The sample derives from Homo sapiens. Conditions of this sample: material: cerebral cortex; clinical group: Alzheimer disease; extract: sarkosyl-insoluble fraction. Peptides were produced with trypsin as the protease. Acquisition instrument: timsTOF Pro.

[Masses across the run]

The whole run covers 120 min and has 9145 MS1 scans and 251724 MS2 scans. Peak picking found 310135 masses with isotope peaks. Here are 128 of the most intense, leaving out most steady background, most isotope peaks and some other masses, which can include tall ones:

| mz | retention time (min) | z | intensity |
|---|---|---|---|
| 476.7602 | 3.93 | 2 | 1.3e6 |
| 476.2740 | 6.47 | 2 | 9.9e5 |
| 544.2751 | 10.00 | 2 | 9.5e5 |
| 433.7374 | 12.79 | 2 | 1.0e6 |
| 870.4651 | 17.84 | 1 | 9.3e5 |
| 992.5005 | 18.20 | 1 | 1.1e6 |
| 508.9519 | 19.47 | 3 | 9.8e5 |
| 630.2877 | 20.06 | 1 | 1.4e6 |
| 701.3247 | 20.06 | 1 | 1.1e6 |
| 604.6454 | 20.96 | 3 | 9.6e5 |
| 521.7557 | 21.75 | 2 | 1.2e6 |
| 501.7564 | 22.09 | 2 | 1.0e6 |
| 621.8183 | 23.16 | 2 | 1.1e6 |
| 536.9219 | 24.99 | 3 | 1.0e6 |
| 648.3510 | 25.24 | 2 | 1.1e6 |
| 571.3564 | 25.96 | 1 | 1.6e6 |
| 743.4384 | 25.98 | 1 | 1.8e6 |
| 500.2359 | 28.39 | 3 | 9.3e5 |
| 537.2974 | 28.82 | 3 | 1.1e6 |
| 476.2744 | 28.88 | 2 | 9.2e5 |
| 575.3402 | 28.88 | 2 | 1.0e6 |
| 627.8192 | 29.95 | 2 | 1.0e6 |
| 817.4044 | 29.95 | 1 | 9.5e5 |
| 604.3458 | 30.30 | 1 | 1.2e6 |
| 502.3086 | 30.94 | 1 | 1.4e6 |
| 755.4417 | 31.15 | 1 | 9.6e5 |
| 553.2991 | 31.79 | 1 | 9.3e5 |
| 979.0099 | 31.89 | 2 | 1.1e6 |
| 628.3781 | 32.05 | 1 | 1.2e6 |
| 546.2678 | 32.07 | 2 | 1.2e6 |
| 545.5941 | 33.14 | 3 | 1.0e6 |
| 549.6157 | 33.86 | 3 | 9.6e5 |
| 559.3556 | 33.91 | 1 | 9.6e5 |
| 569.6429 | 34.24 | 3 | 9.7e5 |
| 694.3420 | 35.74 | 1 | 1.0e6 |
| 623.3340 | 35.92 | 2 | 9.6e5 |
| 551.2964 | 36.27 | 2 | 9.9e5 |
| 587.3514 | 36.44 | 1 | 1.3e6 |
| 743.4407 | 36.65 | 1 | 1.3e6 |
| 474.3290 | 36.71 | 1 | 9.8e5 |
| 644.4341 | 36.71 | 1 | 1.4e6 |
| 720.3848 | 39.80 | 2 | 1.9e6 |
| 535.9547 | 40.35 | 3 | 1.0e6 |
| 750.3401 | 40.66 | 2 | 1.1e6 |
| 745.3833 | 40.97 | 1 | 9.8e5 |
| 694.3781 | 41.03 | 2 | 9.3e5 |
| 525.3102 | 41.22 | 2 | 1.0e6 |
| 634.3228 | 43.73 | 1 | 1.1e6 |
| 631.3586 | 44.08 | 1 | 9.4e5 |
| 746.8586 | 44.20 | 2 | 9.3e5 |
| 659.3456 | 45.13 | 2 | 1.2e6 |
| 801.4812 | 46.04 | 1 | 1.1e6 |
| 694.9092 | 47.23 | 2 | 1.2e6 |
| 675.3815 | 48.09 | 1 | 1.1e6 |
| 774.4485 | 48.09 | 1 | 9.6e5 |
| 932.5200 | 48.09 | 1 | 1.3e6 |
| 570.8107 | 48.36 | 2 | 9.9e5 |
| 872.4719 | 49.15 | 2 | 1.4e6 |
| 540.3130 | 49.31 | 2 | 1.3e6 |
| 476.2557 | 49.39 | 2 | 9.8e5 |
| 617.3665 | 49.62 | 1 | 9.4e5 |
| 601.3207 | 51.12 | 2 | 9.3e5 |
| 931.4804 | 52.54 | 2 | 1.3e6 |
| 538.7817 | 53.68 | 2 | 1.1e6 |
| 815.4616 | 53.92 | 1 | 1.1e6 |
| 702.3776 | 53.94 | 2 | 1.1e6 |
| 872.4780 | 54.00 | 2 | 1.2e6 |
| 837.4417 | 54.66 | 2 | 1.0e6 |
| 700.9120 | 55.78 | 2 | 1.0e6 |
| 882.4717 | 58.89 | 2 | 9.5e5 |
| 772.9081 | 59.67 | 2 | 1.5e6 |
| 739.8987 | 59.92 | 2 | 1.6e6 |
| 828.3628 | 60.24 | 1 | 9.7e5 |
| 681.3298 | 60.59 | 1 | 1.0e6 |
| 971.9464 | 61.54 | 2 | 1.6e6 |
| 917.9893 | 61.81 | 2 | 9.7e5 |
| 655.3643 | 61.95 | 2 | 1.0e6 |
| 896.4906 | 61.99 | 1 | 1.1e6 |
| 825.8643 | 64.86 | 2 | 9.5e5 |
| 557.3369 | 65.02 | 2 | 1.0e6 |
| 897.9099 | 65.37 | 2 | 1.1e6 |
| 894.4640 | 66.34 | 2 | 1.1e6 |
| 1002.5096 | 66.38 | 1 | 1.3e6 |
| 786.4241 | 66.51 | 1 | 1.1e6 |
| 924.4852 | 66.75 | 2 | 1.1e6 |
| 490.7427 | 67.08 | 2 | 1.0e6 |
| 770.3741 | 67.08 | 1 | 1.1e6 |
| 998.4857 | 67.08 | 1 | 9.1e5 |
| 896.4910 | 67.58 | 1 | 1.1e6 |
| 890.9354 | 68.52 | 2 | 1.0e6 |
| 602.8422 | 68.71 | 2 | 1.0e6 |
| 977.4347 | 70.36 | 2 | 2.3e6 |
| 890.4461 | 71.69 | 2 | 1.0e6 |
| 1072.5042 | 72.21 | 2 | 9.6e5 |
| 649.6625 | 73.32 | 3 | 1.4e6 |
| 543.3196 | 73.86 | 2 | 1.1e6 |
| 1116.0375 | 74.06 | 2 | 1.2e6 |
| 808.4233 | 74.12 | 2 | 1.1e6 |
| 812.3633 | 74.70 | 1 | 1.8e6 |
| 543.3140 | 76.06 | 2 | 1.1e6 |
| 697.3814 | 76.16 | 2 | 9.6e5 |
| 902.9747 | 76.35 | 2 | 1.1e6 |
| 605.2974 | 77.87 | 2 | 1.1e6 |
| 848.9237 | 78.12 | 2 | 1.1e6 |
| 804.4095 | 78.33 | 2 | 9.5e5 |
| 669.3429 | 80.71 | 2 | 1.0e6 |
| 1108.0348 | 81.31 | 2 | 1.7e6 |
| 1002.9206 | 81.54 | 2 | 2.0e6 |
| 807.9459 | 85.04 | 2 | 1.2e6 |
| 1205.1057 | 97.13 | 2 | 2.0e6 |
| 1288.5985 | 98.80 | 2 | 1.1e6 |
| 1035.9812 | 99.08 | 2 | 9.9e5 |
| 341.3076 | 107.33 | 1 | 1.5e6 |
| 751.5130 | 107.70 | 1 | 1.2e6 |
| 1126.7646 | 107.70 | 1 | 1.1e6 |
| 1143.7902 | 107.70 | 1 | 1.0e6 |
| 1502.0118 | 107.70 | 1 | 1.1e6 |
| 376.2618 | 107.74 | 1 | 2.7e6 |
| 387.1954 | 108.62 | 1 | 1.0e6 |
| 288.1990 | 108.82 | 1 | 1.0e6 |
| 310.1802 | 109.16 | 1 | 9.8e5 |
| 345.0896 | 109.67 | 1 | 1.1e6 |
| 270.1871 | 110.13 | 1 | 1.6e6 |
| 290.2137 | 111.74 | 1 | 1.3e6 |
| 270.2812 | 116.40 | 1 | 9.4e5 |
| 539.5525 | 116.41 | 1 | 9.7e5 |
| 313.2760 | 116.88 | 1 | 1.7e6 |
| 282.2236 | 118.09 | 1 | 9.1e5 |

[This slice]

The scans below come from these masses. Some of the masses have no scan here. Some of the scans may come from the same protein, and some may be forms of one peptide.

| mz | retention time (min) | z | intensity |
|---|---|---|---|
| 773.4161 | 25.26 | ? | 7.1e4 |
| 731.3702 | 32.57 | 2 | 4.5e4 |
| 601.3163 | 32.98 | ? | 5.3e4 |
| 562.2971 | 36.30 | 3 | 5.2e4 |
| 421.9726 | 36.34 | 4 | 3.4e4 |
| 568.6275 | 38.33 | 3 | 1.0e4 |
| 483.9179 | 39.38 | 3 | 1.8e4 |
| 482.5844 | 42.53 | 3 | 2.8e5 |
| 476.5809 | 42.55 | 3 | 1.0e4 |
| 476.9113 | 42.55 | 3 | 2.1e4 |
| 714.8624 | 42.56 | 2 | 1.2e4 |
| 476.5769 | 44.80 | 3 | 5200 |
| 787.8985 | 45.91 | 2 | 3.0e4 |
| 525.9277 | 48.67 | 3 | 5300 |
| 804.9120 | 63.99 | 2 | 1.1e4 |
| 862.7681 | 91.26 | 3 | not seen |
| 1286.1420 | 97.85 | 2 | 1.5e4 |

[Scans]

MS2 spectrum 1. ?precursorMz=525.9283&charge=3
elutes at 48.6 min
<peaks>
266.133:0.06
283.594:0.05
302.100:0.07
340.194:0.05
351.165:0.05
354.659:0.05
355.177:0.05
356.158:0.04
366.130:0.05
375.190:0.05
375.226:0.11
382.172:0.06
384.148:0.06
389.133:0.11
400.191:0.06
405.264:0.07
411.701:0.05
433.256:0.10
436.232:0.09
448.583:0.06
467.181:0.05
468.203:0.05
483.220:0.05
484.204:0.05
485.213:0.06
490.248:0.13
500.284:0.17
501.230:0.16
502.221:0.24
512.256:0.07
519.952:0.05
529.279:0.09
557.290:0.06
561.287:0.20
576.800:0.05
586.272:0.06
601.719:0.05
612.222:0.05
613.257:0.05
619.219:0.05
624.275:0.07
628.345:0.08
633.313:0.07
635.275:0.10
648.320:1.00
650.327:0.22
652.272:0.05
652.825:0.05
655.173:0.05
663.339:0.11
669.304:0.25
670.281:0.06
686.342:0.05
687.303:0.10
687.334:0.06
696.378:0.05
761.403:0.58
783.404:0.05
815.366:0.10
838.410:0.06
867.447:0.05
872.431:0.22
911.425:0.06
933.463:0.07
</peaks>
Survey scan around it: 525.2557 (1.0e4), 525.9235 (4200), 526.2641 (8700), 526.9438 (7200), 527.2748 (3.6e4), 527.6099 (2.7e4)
Top candidate: EKN[+0.9840]QWQLSADDLK
P(correct): 70%
Could also be: EKNQ[+0.9840]WQLSADDLK 20%
Localization is not certain.
From: 2',3'-cyclic-nucleotide 3'-phosphodiesterase (CNP, P09543)
Assigned peaks under the best match:
- 302.100: int(ADD)
- 375.226: y3
- 389.133: int(SADD)
- 436.232: y8-H2O^2
- 483.220: b4-H2O
- 484.204: b4-NH3
- 490.248: y4
- 501.230: b4
- 561.287: y5
- 648.320: y6
- 669.304: b5-H2O
- 670.281: b5-NH3
- 687.303: b5
- 761.403: y7
- 815.366: b6
- 872.431: y8-NH3
- 911.425: b7-NH3

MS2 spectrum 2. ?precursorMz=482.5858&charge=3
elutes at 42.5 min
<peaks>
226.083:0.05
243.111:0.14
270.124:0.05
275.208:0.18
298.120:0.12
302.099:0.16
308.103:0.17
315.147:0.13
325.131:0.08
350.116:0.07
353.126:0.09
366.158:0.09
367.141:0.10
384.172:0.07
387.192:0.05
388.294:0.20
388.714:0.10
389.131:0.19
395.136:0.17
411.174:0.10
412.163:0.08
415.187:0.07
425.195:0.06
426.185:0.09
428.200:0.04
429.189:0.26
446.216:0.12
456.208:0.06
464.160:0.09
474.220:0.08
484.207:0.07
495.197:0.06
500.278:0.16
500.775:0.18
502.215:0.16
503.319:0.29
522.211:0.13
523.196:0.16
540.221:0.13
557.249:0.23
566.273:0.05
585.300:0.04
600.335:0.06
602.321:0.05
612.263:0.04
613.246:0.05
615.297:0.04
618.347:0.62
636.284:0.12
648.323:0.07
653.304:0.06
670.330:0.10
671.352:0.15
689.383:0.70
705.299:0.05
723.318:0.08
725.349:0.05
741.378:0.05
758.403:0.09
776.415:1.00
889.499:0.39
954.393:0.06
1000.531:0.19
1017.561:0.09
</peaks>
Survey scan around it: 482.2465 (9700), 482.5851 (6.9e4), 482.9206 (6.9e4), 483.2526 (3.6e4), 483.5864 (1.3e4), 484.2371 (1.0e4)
Top candidate: NQWQLSADDLKK
P(correct): 99%
From: 2',3'-cyclic-nucleotide 3'-phosphodiesterase (CNP, P09543)
Assigned peaks:
- 226.083: b2-NH3
- 243.111: b2
- 275.208: y2
- 302.099: int(ADD)
- 315.147: int(QW)
- 388.294: y3
- 388.714: y7^2
- 389.131: int(SADD)
- 411.174: b3-H2O
- 412.163: b3-NH3
- 429.189: b3
- 500.278: y9-H2O^2
- 500.775: y9-NH3^2
- 503.319: y4
- 540.221: b4-NH3
- 557.249: b4
- 600.335: y5-H2O
- 602.321: y10^2
- 618.347: y5
- 653.304: b5-NH3
- 670.330: b5
- 689.383: y6
- 758.403: y7-H2O
- 776.415: y7
- 889.499: y8
- 1000.531: y9-NH3
- 1017.561: y9

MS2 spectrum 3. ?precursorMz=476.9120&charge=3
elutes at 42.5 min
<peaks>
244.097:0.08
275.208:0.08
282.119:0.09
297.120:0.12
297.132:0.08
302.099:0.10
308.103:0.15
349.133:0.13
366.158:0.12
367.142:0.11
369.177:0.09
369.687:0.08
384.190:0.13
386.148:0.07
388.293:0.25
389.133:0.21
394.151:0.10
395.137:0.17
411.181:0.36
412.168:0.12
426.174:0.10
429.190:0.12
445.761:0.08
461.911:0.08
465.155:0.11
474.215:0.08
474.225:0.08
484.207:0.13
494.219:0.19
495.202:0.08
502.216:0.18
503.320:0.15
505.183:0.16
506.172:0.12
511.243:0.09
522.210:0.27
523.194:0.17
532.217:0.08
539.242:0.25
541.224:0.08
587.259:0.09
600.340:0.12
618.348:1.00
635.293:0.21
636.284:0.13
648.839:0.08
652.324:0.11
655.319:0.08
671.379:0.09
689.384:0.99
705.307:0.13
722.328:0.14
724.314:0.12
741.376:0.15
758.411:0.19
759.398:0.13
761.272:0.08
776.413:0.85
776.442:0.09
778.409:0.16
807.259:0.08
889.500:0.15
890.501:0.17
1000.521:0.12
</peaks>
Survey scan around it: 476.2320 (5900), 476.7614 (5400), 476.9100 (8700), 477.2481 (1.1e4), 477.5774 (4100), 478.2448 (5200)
Top candidate: N[-17.0265]QWQLSADDLKK
P(correct): 40%
Could also be: NQ[-17.0265]WQLSADDLKK 25%; NQWQ[-17.0265]LSADDLKK 10%
Localization is not certain.
From: 2',3'-cyclic-nucleotide 3'-phosphodiesterase (CNP, P09543), if the peptide is right
Assigned peaks under the best match:
- 275.208: y2
- 302.099: int(ADD)
- 388.293: y3
- 389.133: int(SADD)
- 394.151: b3-H2O
- 395.137: b3-NH3
- 412.168: b3
- 503.320: y4
- 522.210: b4-H2O
- 523.194: b4-NH3
- 600.340: y5-H2O
- 618.348: y5
- 635.293: b5-H2O
- 636.284: b5-NH3
- 671.379: y6-H2O
- 689.384: y6
- 722.328: b6-H2O
- 758.411: y7-H2O
- 759.398: y7-NH3
- 776.413: y7
- 889.500: y8
- 890.501: y8 M+1

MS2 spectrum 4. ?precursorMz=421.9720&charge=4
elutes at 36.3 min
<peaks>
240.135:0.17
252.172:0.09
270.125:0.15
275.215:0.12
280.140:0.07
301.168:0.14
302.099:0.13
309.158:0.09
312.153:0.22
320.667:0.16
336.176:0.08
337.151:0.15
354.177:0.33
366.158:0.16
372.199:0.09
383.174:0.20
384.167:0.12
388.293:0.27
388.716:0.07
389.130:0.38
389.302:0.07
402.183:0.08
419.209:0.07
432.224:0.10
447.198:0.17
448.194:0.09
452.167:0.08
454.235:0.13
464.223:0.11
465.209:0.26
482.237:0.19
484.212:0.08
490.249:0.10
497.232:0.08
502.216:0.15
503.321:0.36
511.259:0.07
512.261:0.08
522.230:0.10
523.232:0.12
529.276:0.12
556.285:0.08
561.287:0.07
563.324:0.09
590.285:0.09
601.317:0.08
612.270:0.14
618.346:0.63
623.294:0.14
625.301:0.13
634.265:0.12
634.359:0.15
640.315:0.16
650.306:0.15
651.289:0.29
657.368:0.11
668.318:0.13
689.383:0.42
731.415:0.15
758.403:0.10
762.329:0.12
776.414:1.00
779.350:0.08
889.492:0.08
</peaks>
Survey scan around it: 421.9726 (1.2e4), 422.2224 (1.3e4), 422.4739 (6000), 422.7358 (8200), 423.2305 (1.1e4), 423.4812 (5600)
Relative to scan 2, the neutral mass is about 239.12 Da heavier. Shared peaks include scan 2's y3, y4, y5, y6, y7, y7^2 and y8. Moved by the same mass: scan 2's b2 to 482.237 (b4 here), b3 to 668.318 (b5 here).
Top candidate: [-18.0106]-EKNQWQLSADDLKK
P(correct): 65%
From: 2',3'-cyclic-nucleotide 3'-phosphodiesterase (CNP, P09543), if the peptide is right
Assigned peaks:
- 240.135: b2
- 301.168: y5-NH3^2
- 302.099: int(ADD)
- 337.151: b3-NH3
- 354.177: b3
- 388.293: y3
- 388.716: y7^2
- 389.130: int(SADD)
- 464.223: b4-H2O
- 465.209: b4-NH3
- 482.237: b4
- 503.321: y4
- 556.285: int(QWQL)
- 601.317: y5-NH3
- 618.346: y5
- 650.306: b5-H2O
- 651.289: b5-NH3
- 668.318: b5
- 689.383: y6
- 758.403: y7-H2O
- 776.414: y7
- 779.350: b6-NH3
- 889.492: y8

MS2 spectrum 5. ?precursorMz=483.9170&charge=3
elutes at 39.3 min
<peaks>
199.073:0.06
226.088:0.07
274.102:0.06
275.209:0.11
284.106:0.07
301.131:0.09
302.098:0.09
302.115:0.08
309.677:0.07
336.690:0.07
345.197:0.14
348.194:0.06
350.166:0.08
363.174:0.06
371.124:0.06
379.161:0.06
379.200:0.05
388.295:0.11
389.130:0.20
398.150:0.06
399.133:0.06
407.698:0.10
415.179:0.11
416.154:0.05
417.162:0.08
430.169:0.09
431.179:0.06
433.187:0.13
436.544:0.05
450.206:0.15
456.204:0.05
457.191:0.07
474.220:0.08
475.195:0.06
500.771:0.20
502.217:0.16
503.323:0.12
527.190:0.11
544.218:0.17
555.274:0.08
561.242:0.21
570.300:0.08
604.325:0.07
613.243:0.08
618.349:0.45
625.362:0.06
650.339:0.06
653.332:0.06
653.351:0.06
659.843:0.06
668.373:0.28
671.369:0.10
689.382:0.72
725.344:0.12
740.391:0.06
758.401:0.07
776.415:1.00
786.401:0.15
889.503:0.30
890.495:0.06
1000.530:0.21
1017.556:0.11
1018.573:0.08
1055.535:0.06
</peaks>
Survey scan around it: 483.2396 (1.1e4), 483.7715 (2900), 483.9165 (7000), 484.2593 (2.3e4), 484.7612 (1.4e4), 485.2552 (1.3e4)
Against scan 2, the neutral mass is about 3.99 Da heavier. Shared peaks include scan 2's y2, y3, y4, y5, y6, y7, y8 and y9. Moved by the same mass, divided by the ion's charge: that scan's b3 to 433.187, b4 to 561.242, y10^2 to 604.325.
Top candidate: NQW[+3.9949]QLSADDLKK
P(correct): 90%
From: 2',3'-cyclic-nucleotide 3'-phosphodiesterase (CNP, P09543)
Assigned peaks:
- 275.209: y2
- 302.098: int(ADD)
- 309.677: y5^2
- 345.197: y6^2
- 388.295: y3
- 389.130: int(SADD)
- 415.179: b3-H2O
- 416.154: b3-NH3
- 433.187: b3
- 500.771: y9-NH3^2
- 503.323: y4
- 544.218: b4-NH3
- 561.242: b4
- 604.325: y10^2
- 618.349: y5
- 659.843: y11-NH3^2
- 671.369: y6-H2O
- 689.382: y6
- 758.401: y7-H2O
- 776.415: y7
- 889.503: y8
- 1000.530: y9-NH3
- 1017.556: y9

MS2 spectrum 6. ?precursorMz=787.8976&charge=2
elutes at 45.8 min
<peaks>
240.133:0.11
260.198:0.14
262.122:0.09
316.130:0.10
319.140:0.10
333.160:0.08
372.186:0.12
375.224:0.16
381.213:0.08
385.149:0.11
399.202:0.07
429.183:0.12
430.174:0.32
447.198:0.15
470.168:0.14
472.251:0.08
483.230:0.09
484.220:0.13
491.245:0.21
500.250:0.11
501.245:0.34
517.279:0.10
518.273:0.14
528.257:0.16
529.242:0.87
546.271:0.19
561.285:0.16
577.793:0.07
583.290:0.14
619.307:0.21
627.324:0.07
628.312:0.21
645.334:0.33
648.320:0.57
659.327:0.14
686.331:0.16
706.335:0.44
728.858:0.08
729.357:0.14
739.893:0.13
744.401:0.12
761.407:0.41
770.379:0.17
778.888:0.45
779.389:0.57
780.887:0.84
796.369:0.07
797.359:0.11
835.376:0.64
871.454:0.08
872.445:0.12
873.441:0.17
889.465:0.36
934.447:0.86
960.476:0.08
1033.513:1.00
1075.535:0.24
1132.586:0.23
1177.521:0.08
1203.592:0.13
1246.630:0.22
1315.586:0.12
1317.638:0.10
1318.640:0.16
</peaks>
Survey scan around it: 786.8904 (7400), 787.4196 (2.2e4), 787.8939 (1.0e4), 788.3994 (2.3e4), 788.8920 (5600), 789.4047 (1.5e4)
Top candidate: EKNQWQLSADDLK
P(correct): 99%
From: 2',3'-cyclic-nucleotide 3'-phosphodiesterase (CNP, P09543)
Assigned peaks:
- 240.133: b2-H2O
- 260.198: y2
- 372.186: b3
- 375.224: y3
- 381.213: y7^2
- 472.251: a4
- 500.250: b4
- 561.285: y5
- 648.320: y6
- 659.327: y11^2
- 686.331: b5
- 706.335: b12-NH3^2
- 761.407: y7
- 778.888: p-H2O^2
- 779.389: p-NH3^2
- 796.369: b6-H2O
- 797.359: b6-NH3
- 871.454: y8-H2O
- 872.445: y8-NH3
- 889.465: y8
- 1075.535: y9
- 1203.592: y10
- 1315.586: b11
- 1317.638: y11
- 1318.640: y11 M+1

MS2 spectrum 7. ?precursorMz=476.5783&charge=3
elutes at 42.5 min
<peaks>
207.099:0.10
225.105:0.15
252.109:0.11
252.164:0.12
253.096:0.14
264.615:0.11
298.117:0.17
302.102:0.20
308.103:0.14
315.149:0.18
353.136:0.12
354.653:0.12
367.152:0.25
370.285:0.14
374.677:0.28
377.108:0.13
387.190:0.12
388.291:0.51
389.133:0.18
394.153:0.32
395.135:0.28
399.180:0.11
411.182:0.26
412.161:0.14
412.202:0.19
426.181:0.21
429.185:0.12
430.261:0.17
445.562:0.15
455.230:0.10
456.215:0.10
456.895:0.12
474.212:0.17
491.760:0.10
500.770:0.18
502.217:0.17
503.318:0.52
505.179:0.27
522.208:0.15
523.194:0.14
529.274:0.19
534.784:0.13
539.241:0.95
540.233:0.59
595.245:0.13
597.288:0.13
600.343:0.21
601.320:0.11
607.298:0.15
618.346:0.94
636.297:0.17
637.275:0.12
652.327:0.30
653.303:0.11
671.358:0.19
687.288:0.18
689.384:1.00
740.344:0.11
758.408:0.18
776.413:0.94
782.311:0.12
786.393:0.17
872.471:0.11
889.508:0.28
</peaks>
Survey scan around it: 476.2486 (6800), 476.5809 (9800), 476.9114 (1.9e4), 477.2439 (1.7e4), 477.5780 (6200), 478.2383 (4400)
Top candidate: no reliable match

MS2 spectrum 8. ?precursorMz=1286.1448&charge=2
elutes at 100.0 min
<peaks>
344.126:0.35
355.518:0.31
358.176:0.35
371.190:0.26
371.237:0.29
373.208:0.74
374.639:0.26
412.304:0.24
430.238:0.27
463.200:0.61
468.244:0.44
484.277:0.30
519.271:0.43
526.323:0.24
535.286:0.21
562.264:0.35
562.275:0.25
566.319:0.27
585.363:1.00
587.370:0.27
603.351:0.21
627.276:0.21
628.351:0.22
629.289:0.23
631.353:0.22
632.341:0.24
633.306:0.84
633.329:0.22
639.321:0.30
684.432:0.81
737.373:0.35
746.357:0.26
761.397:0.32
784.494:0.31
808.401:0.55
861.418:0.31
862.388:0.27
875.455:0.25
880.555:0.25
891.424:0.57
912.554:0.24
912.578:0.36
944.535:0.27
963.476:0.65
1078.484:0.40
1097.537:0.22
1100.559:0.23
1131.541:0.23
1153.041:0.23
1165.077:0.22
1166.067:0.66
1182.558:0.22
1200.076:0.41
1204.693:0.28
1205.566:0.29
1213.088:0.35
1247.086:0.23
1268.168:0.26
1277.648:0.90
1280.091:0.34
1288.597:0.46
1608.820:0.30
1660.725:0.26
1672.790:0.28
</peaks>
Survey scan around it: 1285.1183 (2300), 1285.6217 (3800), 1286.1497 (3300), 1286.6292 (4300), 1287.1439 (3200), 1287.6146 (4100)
Top candidate: LEQLFEMADQYQYQVVLVEPK isolated at M+1
P(correct): 45%
Could also be: LEQLFEMADQYQYQ[+0.9840]VVLVEPK 25%; LEQLFEMADQYQ[+0.9840]YQVVLVEPK 5%
From: 2',3'-cyclic-nucleotide 3'-phosphodiesterase (CNP, P09543), if the peptide is right
Assigned peaks under the best match:
- 371.190: b3
- 373.208: y3
- 484.277: b4
- 585.363: y5
- 603.351: a5
- 631.353: b5
- 684.432: y6
- 891.424: b7
- 1100.559: y18^2
- 1205.566: b10
- 1608.820: y13

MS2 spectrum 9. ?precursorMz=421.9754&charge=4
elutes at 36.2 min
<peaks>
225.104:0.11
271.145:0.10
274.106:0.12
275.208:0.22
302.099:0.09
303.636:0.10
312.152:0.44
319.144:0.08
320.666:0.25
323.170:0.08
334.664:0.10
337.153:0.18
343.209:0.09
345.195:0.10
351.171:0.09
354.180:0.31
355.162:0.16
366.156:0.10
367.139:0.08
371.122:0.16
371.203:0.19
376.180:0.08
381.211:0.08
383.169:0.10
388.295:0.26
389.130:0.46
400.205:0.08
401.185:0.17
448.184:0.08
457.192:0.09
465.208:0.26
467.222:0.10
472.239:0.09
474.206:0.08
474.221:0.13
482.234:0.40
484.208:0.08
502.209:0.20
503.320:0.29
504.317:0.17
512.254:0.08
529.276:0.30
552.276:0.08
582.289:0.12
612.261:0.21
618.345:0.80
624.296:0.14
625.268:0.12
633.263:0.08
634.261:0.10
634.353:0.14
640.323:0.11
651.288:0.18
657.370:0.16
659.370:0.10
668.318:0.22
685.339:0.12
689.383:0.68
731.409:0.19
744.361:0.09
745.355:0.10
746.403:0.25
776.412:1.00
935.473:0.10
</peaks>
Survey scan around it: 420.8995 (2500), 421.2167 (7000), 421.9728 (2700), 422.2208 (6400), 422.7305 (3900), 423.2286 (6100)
Compared with scan 2, the neutral mass is about 239.14 Da heavier. Recurring here: that scan's y2, y3, y4, y5, y6 and y7. Shifted by that mass: scan 2's b3 to 668.318 (b5 here).
Top candidate: [-18.0106]-EKNQWQLSADDLKK
P(correct): 75%
From: 2',3'-cyclic-nucleotide 3'-phosphodiesterase (CNP, P09543), if the peptide is right
Assigned peaks:
- 274.106: int(SAD)
- 275.208: y2
- 302.099: int(ADD)
- 334.664: b5^2
- 337.153: b3-NH3
- 345.195: y6^2
- 354.180: b3
- 371.203: int(KNQ)
- 388.295: y3
- 389.130: int(SADD)
- 465.208: b4-NH3
- 472.239: int(DDLK)
- 482.234: b4
- 503.320: y4
- 618.345: y5
- 640.323: a5
- 651.288: b5-NH3
- 668.318: b5
- 689.383: y6
- 776.412: y7

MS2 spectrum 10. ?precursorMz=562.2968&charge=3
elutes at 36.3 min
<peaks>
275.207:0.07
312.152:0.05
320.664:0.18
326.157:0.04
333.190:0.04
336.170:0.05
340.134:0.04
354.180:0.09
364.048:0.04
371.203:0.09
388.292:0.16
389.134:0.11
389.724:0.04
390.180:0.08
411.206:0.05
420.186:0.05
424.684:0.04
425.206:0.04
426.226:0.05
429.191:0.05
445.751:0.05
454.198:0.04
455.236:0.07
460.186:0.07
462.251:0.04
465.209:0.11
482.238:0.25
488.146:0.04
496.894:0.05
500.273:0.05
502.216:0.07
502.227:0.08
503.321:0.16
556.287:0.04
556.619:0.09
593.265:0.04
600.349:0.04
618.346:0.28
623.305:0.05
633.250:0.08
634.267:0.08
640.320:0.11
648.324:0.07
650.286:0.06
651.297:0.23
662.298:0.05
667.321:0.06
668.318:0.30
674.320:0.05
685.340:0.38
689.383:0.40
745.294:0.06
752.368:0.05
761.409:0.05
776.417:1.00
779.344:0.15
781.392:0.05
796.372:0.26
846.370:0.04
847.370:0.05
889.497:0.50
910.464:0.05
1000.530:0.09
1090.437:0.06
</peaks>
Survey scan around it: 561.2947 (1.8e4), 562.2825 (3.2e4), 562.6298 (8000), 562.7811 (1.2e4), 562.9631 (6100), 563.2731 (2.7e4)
Compared with scan 2, the neutral mass is about 239.13 Da heavier. Recurring here: scan 2's y2, y3, y4, y5, y6, y7 and y8. Moved by the same mass: scan 2's b2 to 482.238 (b4 here), b3 to 668.318 (b5 here), b4 to 796.372 (b6 here).
Top candidate: [-18.0106]-EKNQWQLSADDLKK
P(correct): 70%
From: 2',3'-cyclic-nucleotide 3'-phosphodiesterase (CNP, P09543), if the peptide is right
Assigned peaks:
- 275.207: y2
- 336.170: b3-H2O
- 354.180: b3
- 371.203: int(KNQ)
- 388.292: y3
- 389.134: int(SADD)
- 390.180: b6-NH3^2
- 429.191: int(NQW)
- 455.236: b7^2
- 465.209: b4-NH3
- 482.238: b4
- 500.273: y9-H2O^2
- 503.321: y4
- 556.287: p-H2O^3
- 556.619: p-NH3^3
- 618.346: y5
- 640.320: a5
- 651.297: b5-NH3
- 668.318: b5
- 689.383: y6
- 776.417: y7
- 779.344: b6-NH3
- 796.372: b6
- 889.497: y8
- 1000.530: y9-NH3

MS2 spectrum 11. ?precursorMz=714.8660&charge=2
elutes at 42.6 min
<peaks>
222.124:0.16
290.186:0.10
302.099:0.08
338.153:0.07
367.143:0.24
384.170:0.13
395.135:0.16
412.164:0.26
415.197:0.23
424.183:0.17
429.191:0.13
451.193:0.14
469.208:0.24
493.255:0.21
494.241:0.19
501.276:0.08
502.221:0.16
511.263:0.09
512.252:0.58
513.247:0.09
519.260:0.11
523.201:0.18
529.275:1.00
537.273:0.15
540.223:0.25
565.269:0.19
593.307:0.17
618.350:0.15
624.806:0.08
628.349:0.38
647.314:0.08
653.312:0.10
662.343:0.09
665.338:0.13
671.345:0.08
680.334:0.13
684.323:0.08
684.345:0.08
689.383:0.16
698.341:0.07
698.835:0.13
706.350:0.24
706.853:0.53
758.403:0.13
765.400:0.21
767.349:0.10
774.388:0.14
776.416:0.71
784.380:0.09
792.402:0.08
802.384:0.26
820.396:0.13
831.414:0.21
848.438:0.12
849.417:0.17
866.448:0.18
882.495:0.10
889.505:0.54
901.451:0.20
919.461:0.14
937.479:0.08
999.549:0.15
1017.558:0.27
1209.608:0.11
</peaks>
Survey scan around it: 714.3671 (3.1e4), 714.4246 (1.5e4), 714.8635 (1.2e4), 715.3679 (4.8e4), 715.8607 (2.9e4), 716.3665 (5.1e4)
Top candidate: N[-17.0265]QWQLSADDLKK
P(correct): 25%
Could also be: NQ[-17.0265]WQLSADDLKK 15%
Localization is not certain.
From: 2',3'-cyclic-nucleotide 3'-phosphodiesterase (CNP, P09543), if the peptide is right
Assigned peaks under the best match:
- 302.099: int(ADD)
- 384.170: a3
- 395.135: b3-NH3
- 412.164: b3
- 523.201: b4-NH3
- 540.223: b4
- 618.350: y5
- 653.312: b5
- 689.383: y6
- 706.350: p-NH3^2
- 758.403: y7-H2O
- 776.416: y7
- 889.505: y8
- 999.549: y9-H2O
- 1017.558: y9

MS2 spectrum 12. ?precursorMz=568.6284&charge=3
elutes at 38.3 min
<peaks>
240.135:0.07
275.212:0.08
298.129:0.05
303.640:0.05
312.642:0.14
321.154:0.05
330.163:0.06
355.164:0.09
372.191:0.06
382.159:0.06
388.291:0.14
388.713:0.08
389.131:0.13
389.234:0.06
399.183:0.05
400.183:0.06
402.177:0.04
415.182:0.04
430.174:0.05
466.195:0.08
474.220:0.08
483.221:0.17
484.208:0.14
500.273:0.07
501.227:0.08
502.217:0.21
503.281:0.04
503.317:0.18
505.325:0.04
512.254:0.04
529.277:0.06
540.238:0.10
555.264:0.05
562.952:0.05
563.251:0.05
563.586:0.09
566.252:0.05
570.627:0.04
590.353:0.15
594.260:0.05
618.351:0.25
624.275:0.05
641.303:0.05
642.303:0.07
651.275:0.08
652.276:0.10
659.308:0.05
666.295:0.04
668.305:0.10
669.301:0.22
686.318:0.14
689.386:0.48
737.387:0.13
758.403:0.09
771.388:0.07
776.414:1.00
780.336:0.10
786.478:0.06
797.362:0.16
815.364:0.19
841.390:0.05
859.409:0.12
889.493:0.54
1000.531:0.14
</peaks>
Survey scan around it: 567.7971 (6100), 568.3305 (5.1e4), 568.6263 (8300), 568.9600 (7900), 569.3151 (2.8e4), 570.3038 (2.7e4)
Compared with scan 2, this peptide measures about 258.13 Da heavier. Shared peaks include scan 2's y2, y3, y4, y5, y6, y7, y7^2 and y8. Moved by the same mass: that scan's b2 to 501.227 (b4 here), b4 to 815.364 (b6 here).
Top candidate: EKN[+0.9840]QWQLSADDLKK
P(correct): 55%
Could also be: EKNQ[+0.9840]WQLSADDLKK 40%
Localization is not certain.
From: 2',3'-cyclic-nucleotide 3'-phosphodiesterase (CNP, P09543)
Assigned peaks under the best match:
- 240.135: b2-H2O
- 275.212: y2
- 355.164: b3-H2O
- 388.291: y3
- 388.713: y7^2
- 389.131: int(SADD)
- 399.183: b6-H2O^2
- 415.182: int(ADDL)
- 430.174: int(N[+0.9840]QW)
- 483.221: b4-H2O
- 484.208: b4-NH3
- 500.273: y9-H2O^2
- 501.227: b4
- 503.317: y4
- 562.952: p-NH3^3
- 618.351: y5
- 669.301: b5-H2O
- 689.386: y6
- 758.403: y7-H2O
- 776.414: y7
- 797.362: b6-H2O
- 815.364: b6
- 889.493: y8
- 1000.531: y9-NH3

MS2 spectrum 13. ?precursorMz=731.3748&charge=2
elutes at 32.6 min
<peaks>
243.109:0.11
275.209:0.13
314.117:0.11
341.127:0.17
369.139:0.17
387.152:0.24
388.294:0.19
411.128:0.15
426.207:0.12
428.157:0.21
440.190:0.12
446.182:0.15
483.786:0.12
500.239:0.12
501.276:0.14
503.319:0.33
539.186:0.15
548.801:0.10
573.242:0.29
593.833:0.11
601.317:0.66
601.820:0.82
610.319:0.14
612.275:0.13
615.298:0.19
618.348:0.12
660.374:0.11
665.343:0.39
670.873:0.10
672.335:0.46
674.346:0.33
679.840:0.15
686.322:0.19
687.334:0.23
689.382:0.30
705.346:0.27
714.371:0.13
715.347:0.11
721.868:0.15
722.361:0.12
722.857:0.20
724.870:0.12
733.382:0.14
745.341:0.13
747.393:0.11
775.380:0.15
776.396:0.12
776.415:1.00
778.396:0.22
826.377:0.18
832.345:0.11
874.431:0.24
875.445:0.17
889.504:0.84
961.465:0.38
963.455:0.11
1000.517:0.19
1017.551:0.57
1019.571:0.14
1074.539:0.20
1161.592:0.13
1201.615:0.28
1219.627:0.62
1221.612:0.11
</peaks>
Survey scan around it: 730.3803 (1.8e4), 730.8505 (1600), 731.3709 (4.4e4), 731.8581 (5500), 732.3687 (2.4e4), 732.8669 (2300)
Against scan 2, the neutral mass is about 16.00 Da heavier. The peaks in common include that scan's y2, y3, y4, y5, y6, y7, y8 and y9. Moved by the same mass, divided by the ion's charge: scan 2's b4 to 573.242, b5 to 686.322, y10^2 to 610.319.
Top candidate: NQW[+15.9949]QLSADDLKK
P(correct): 90%
From: 2',3'-cyclic-nucleotide 3'-phosphodiesterase (CNP, P09543)
Assigned peaks:
- 243.109: b2
- 275.209: y2
- 388.294: y3
- 428.157: b3-NH3
- 503.319: y4
- 573.242: b4
- 601.317: y5-NH3
- 610.319: y10^2
- 618.348: y5
- 665.343: y11-H2O^2
- 674.346: y11^2
- 686.322: b5
- 689.382: y6
- 722.361: p-H2O^2
- 722.857: p-NH3^2
- 776.415: y7
- 826.377: b7-H2O
- 889.504: y8
- 1000.517: y9-NH3
- 1017.551: y9
- 1201.615: y10-H2O
- 1219.627: y10

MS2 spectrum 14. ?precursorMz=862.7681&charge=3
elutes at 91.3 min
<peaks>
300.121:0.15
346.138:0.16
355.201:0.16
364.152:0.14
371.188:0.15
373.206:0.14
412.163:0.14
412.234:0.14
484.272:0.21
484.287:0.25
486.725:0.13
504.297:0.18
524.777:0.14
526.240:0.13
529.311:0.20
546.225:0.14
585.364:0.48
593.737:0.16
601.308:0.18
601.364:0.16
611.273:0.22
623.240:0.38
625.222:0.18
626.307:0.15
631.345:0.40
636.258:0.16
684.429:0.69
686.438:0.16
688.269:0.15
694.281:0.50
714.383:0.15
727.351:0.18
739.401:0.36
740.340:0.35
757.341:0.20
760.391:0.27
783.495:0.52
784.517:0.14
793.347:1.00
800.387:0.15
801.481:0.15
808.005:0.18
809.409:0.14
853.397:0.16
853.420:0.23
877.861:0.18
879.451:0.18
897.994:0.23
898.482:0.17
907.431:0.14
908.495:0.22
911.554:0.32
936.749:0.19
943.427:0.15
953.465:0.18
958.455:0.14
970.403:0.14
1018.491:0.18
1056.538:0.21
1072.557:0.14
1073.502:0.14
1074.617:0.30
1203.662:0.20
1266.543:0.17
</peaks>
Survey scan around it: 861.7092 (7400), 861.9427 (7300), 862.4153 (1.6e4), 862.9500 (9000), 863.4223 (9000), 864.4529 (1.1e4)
Top candidate: LEQLFEM[+15.9949]ADQYQYQVVLVEPK
P(correct): 99%
From: 2',3'-cyclic-nucleotide 3'-phosphodiesterase (CNP, P09543)
Assigned peaks:
- 355.201: y3-H2O
- 371.188: b3
- 373.206: y3
- 484.272: b4
- 529.311: y9-NH3^2
- 585.364: y5
- 631.345: b5
- 684.429: y6
- 760.391: b6
- 783.495: y7
- 907.431: b7
- 911.554: y8
- 1074.617: y9

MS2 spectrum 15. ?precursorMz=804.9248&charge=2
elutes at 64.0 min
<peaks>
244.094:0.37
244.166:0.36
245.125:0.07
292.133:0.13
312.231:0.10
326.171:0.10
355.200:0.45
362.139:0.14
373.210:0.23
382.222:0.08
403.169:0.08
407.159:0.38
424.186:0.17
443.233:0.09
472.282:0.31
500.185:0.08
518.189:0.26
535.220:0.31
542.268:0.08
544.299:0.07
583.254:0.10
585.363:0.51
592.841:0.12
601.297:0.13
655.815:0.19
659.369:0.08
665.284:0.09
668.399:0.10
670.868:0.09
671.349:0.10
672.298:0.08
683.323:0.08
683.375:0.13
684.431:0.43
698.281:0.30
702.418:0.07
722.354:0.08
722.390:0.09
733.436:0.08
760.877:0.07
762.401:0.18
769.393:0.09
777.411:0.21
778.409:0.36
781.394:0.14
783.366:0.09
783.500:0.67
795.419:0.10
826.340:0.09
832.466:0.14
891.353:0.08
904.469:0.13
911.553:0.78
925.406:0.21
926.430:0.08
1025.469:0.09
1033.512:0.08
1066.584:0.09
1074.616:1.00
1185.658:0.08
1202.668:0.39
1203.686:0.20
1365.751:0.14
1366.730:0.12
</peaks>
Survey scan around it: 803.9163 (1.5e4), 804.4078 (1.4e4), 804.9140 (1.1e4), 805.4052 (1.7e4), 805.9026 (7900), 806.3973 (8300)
Compared with scan 14, the neutral mass is about 977.45 Da lighter. Shared peaks include scan 14's y3, y5, y6, y7, y8 and y9.
Top candidate: DQYQYQVVLVEPK
P(correct): 99%
From: 2',3'-cyclic-nucleotide 3'-phosphodiesterase (CNP, P09543)
Assigned peaks:
- 244.094: b2
- 244.166: y2
- 292.133: int(QY)
- 312.231: int(VVL)
- 326.171: int(VEP)
- 355.200: y3-H2O
- 373.210: y3
- 407.159: b3
- 472.282: y4
- 518.189: b4-NH3
- 535.220: b4
- 583.254: int(QYQY)
- 585.363: y5
- 592.841: y10-H2O^2
- 683.375: y11^2
- 684.431: y6
- 698.281: b5
- 783.500: y7
- 826.340: b6
- 911.553: y8
- 925.406: b7
- 1074.616: y9
- 1185.658: y10-NH3
- 1202.668: y10
- 1365.751: y11

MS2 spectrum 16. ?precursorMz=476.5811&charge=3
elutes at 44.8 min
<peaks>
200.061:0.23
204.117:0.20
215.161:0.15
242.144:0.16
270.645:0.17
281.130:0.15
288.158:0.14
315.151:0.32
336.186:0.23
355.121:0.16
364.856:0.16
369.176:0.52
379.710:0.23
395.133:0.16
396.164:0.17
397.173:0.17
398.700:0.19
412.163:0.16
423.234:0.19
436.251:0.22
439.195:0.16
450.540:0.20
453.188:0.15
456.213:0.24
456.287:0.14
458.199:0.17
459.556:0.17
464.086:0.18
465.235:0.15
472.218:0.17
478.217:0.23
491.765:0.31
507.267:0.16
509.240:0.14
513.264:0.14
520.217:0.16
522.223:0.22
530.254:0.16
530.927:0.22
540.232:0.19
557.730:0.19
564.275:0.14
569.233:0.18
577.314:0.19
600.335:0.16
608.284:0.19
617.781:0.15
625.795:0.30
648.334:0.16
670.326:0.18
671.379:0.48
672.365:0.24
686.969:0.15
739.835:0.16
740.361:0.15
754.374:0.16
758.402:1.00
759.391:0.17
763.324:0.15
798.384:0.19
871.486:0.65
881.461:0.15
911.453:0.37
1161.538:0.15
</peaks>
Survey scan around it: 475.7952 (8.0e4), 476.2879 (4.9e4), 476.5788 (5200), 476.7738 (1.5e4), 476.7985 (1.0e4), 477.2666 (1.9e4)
Top candidate: NQWQLSADD[-18.0106]LKK
P(correct): 15%
Could also be: NQWQLSAD[-18.0106]DLKK 10%
Localization is not certain.
From: 2',3'-cyclic-nucleotide 3'-phosphodiesterase (CNP, P09543), if the peptide is right
Assigned peaks under the best match:
- 336.186: y6^2
- 379.710: y7^2
- 397.173: int(ADD[-18.0106]L)
- 412.163: b3-NH3
- 436.251: y8^2
- 491.765: y9-NH3^2
- 600.335: y5
- 648.334: y11-H2O^2
- 670.326: b5
- 671.379: y6
- 758.402: y7
- 871.486: y8

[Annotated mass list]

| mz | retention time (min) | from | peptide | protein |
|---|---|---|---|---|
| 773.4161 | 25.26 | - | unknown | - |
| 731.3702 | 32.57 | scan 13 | NQW[+15.9949]QLSADDLKK | CNP |
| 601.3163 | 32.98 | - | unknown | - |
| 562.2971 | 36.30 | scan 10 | [-18.0106]-EKNQWQLSADDLKK (uncertain) | CNP, if the peptide is right |
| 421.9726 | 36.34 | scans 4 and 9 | [-18.0106]-EKNQWQLSADDLKK (uncertain) | CNP, if the peptide is right |
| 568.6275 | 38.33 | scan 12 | EKN[+0.9840]QWQLSADDLKK (site uncertain) | CNP |
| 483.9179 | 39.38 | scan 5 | NQW[+3.9949]QLSADDLKK | CNP |
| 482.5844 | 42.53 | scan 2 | NQWQLSADDLKK | CNP |
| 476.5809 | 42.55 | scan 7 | unknown | - |
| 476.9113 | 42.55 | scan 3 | N[-17.0265]QWQLSADDLKK (only a guess) | CNP, if the peptide is right |
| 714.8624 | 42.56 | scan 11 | N[-17.0265]QWQLSADDLKK (only a guess) | CNP, if the peptide is right |
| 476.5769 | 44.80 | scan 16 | NQWQLSADD[-18.0106]LKK (only a guess) | CNP, if the peptide is right |
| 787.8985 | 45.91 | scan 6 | EKNQWQLSADDLK | CNP |
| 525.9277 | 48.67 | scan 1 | EKN[+0.9840]QWQLSADDLK (site uncertain) | CNP |
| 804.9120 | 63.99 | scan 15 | DQYQYQVVLVEPK | CNP |
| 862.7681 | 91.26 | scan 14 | LEQLFEM[+15.9949]ADQYQYQVVLVEPK | CNP |
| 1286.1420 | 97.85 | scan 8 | LEQLFEMADQYQYQVVLVEPK isolated at M+1 (only a guess) | CNP, if the peptide is right |

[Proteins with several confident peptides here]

- Scans 1, 2, 5, 6, 12, 13, 14 and 15: 5 peptides of 2',3'-cyclic-nucleotide 3'-phosphodiesterase (CNP, P09543). These scans cover residues 131-151 and 163-176 of its 421 residues. Scans 3, 4, 8, 9, 10, 11 and 16 may belong here too.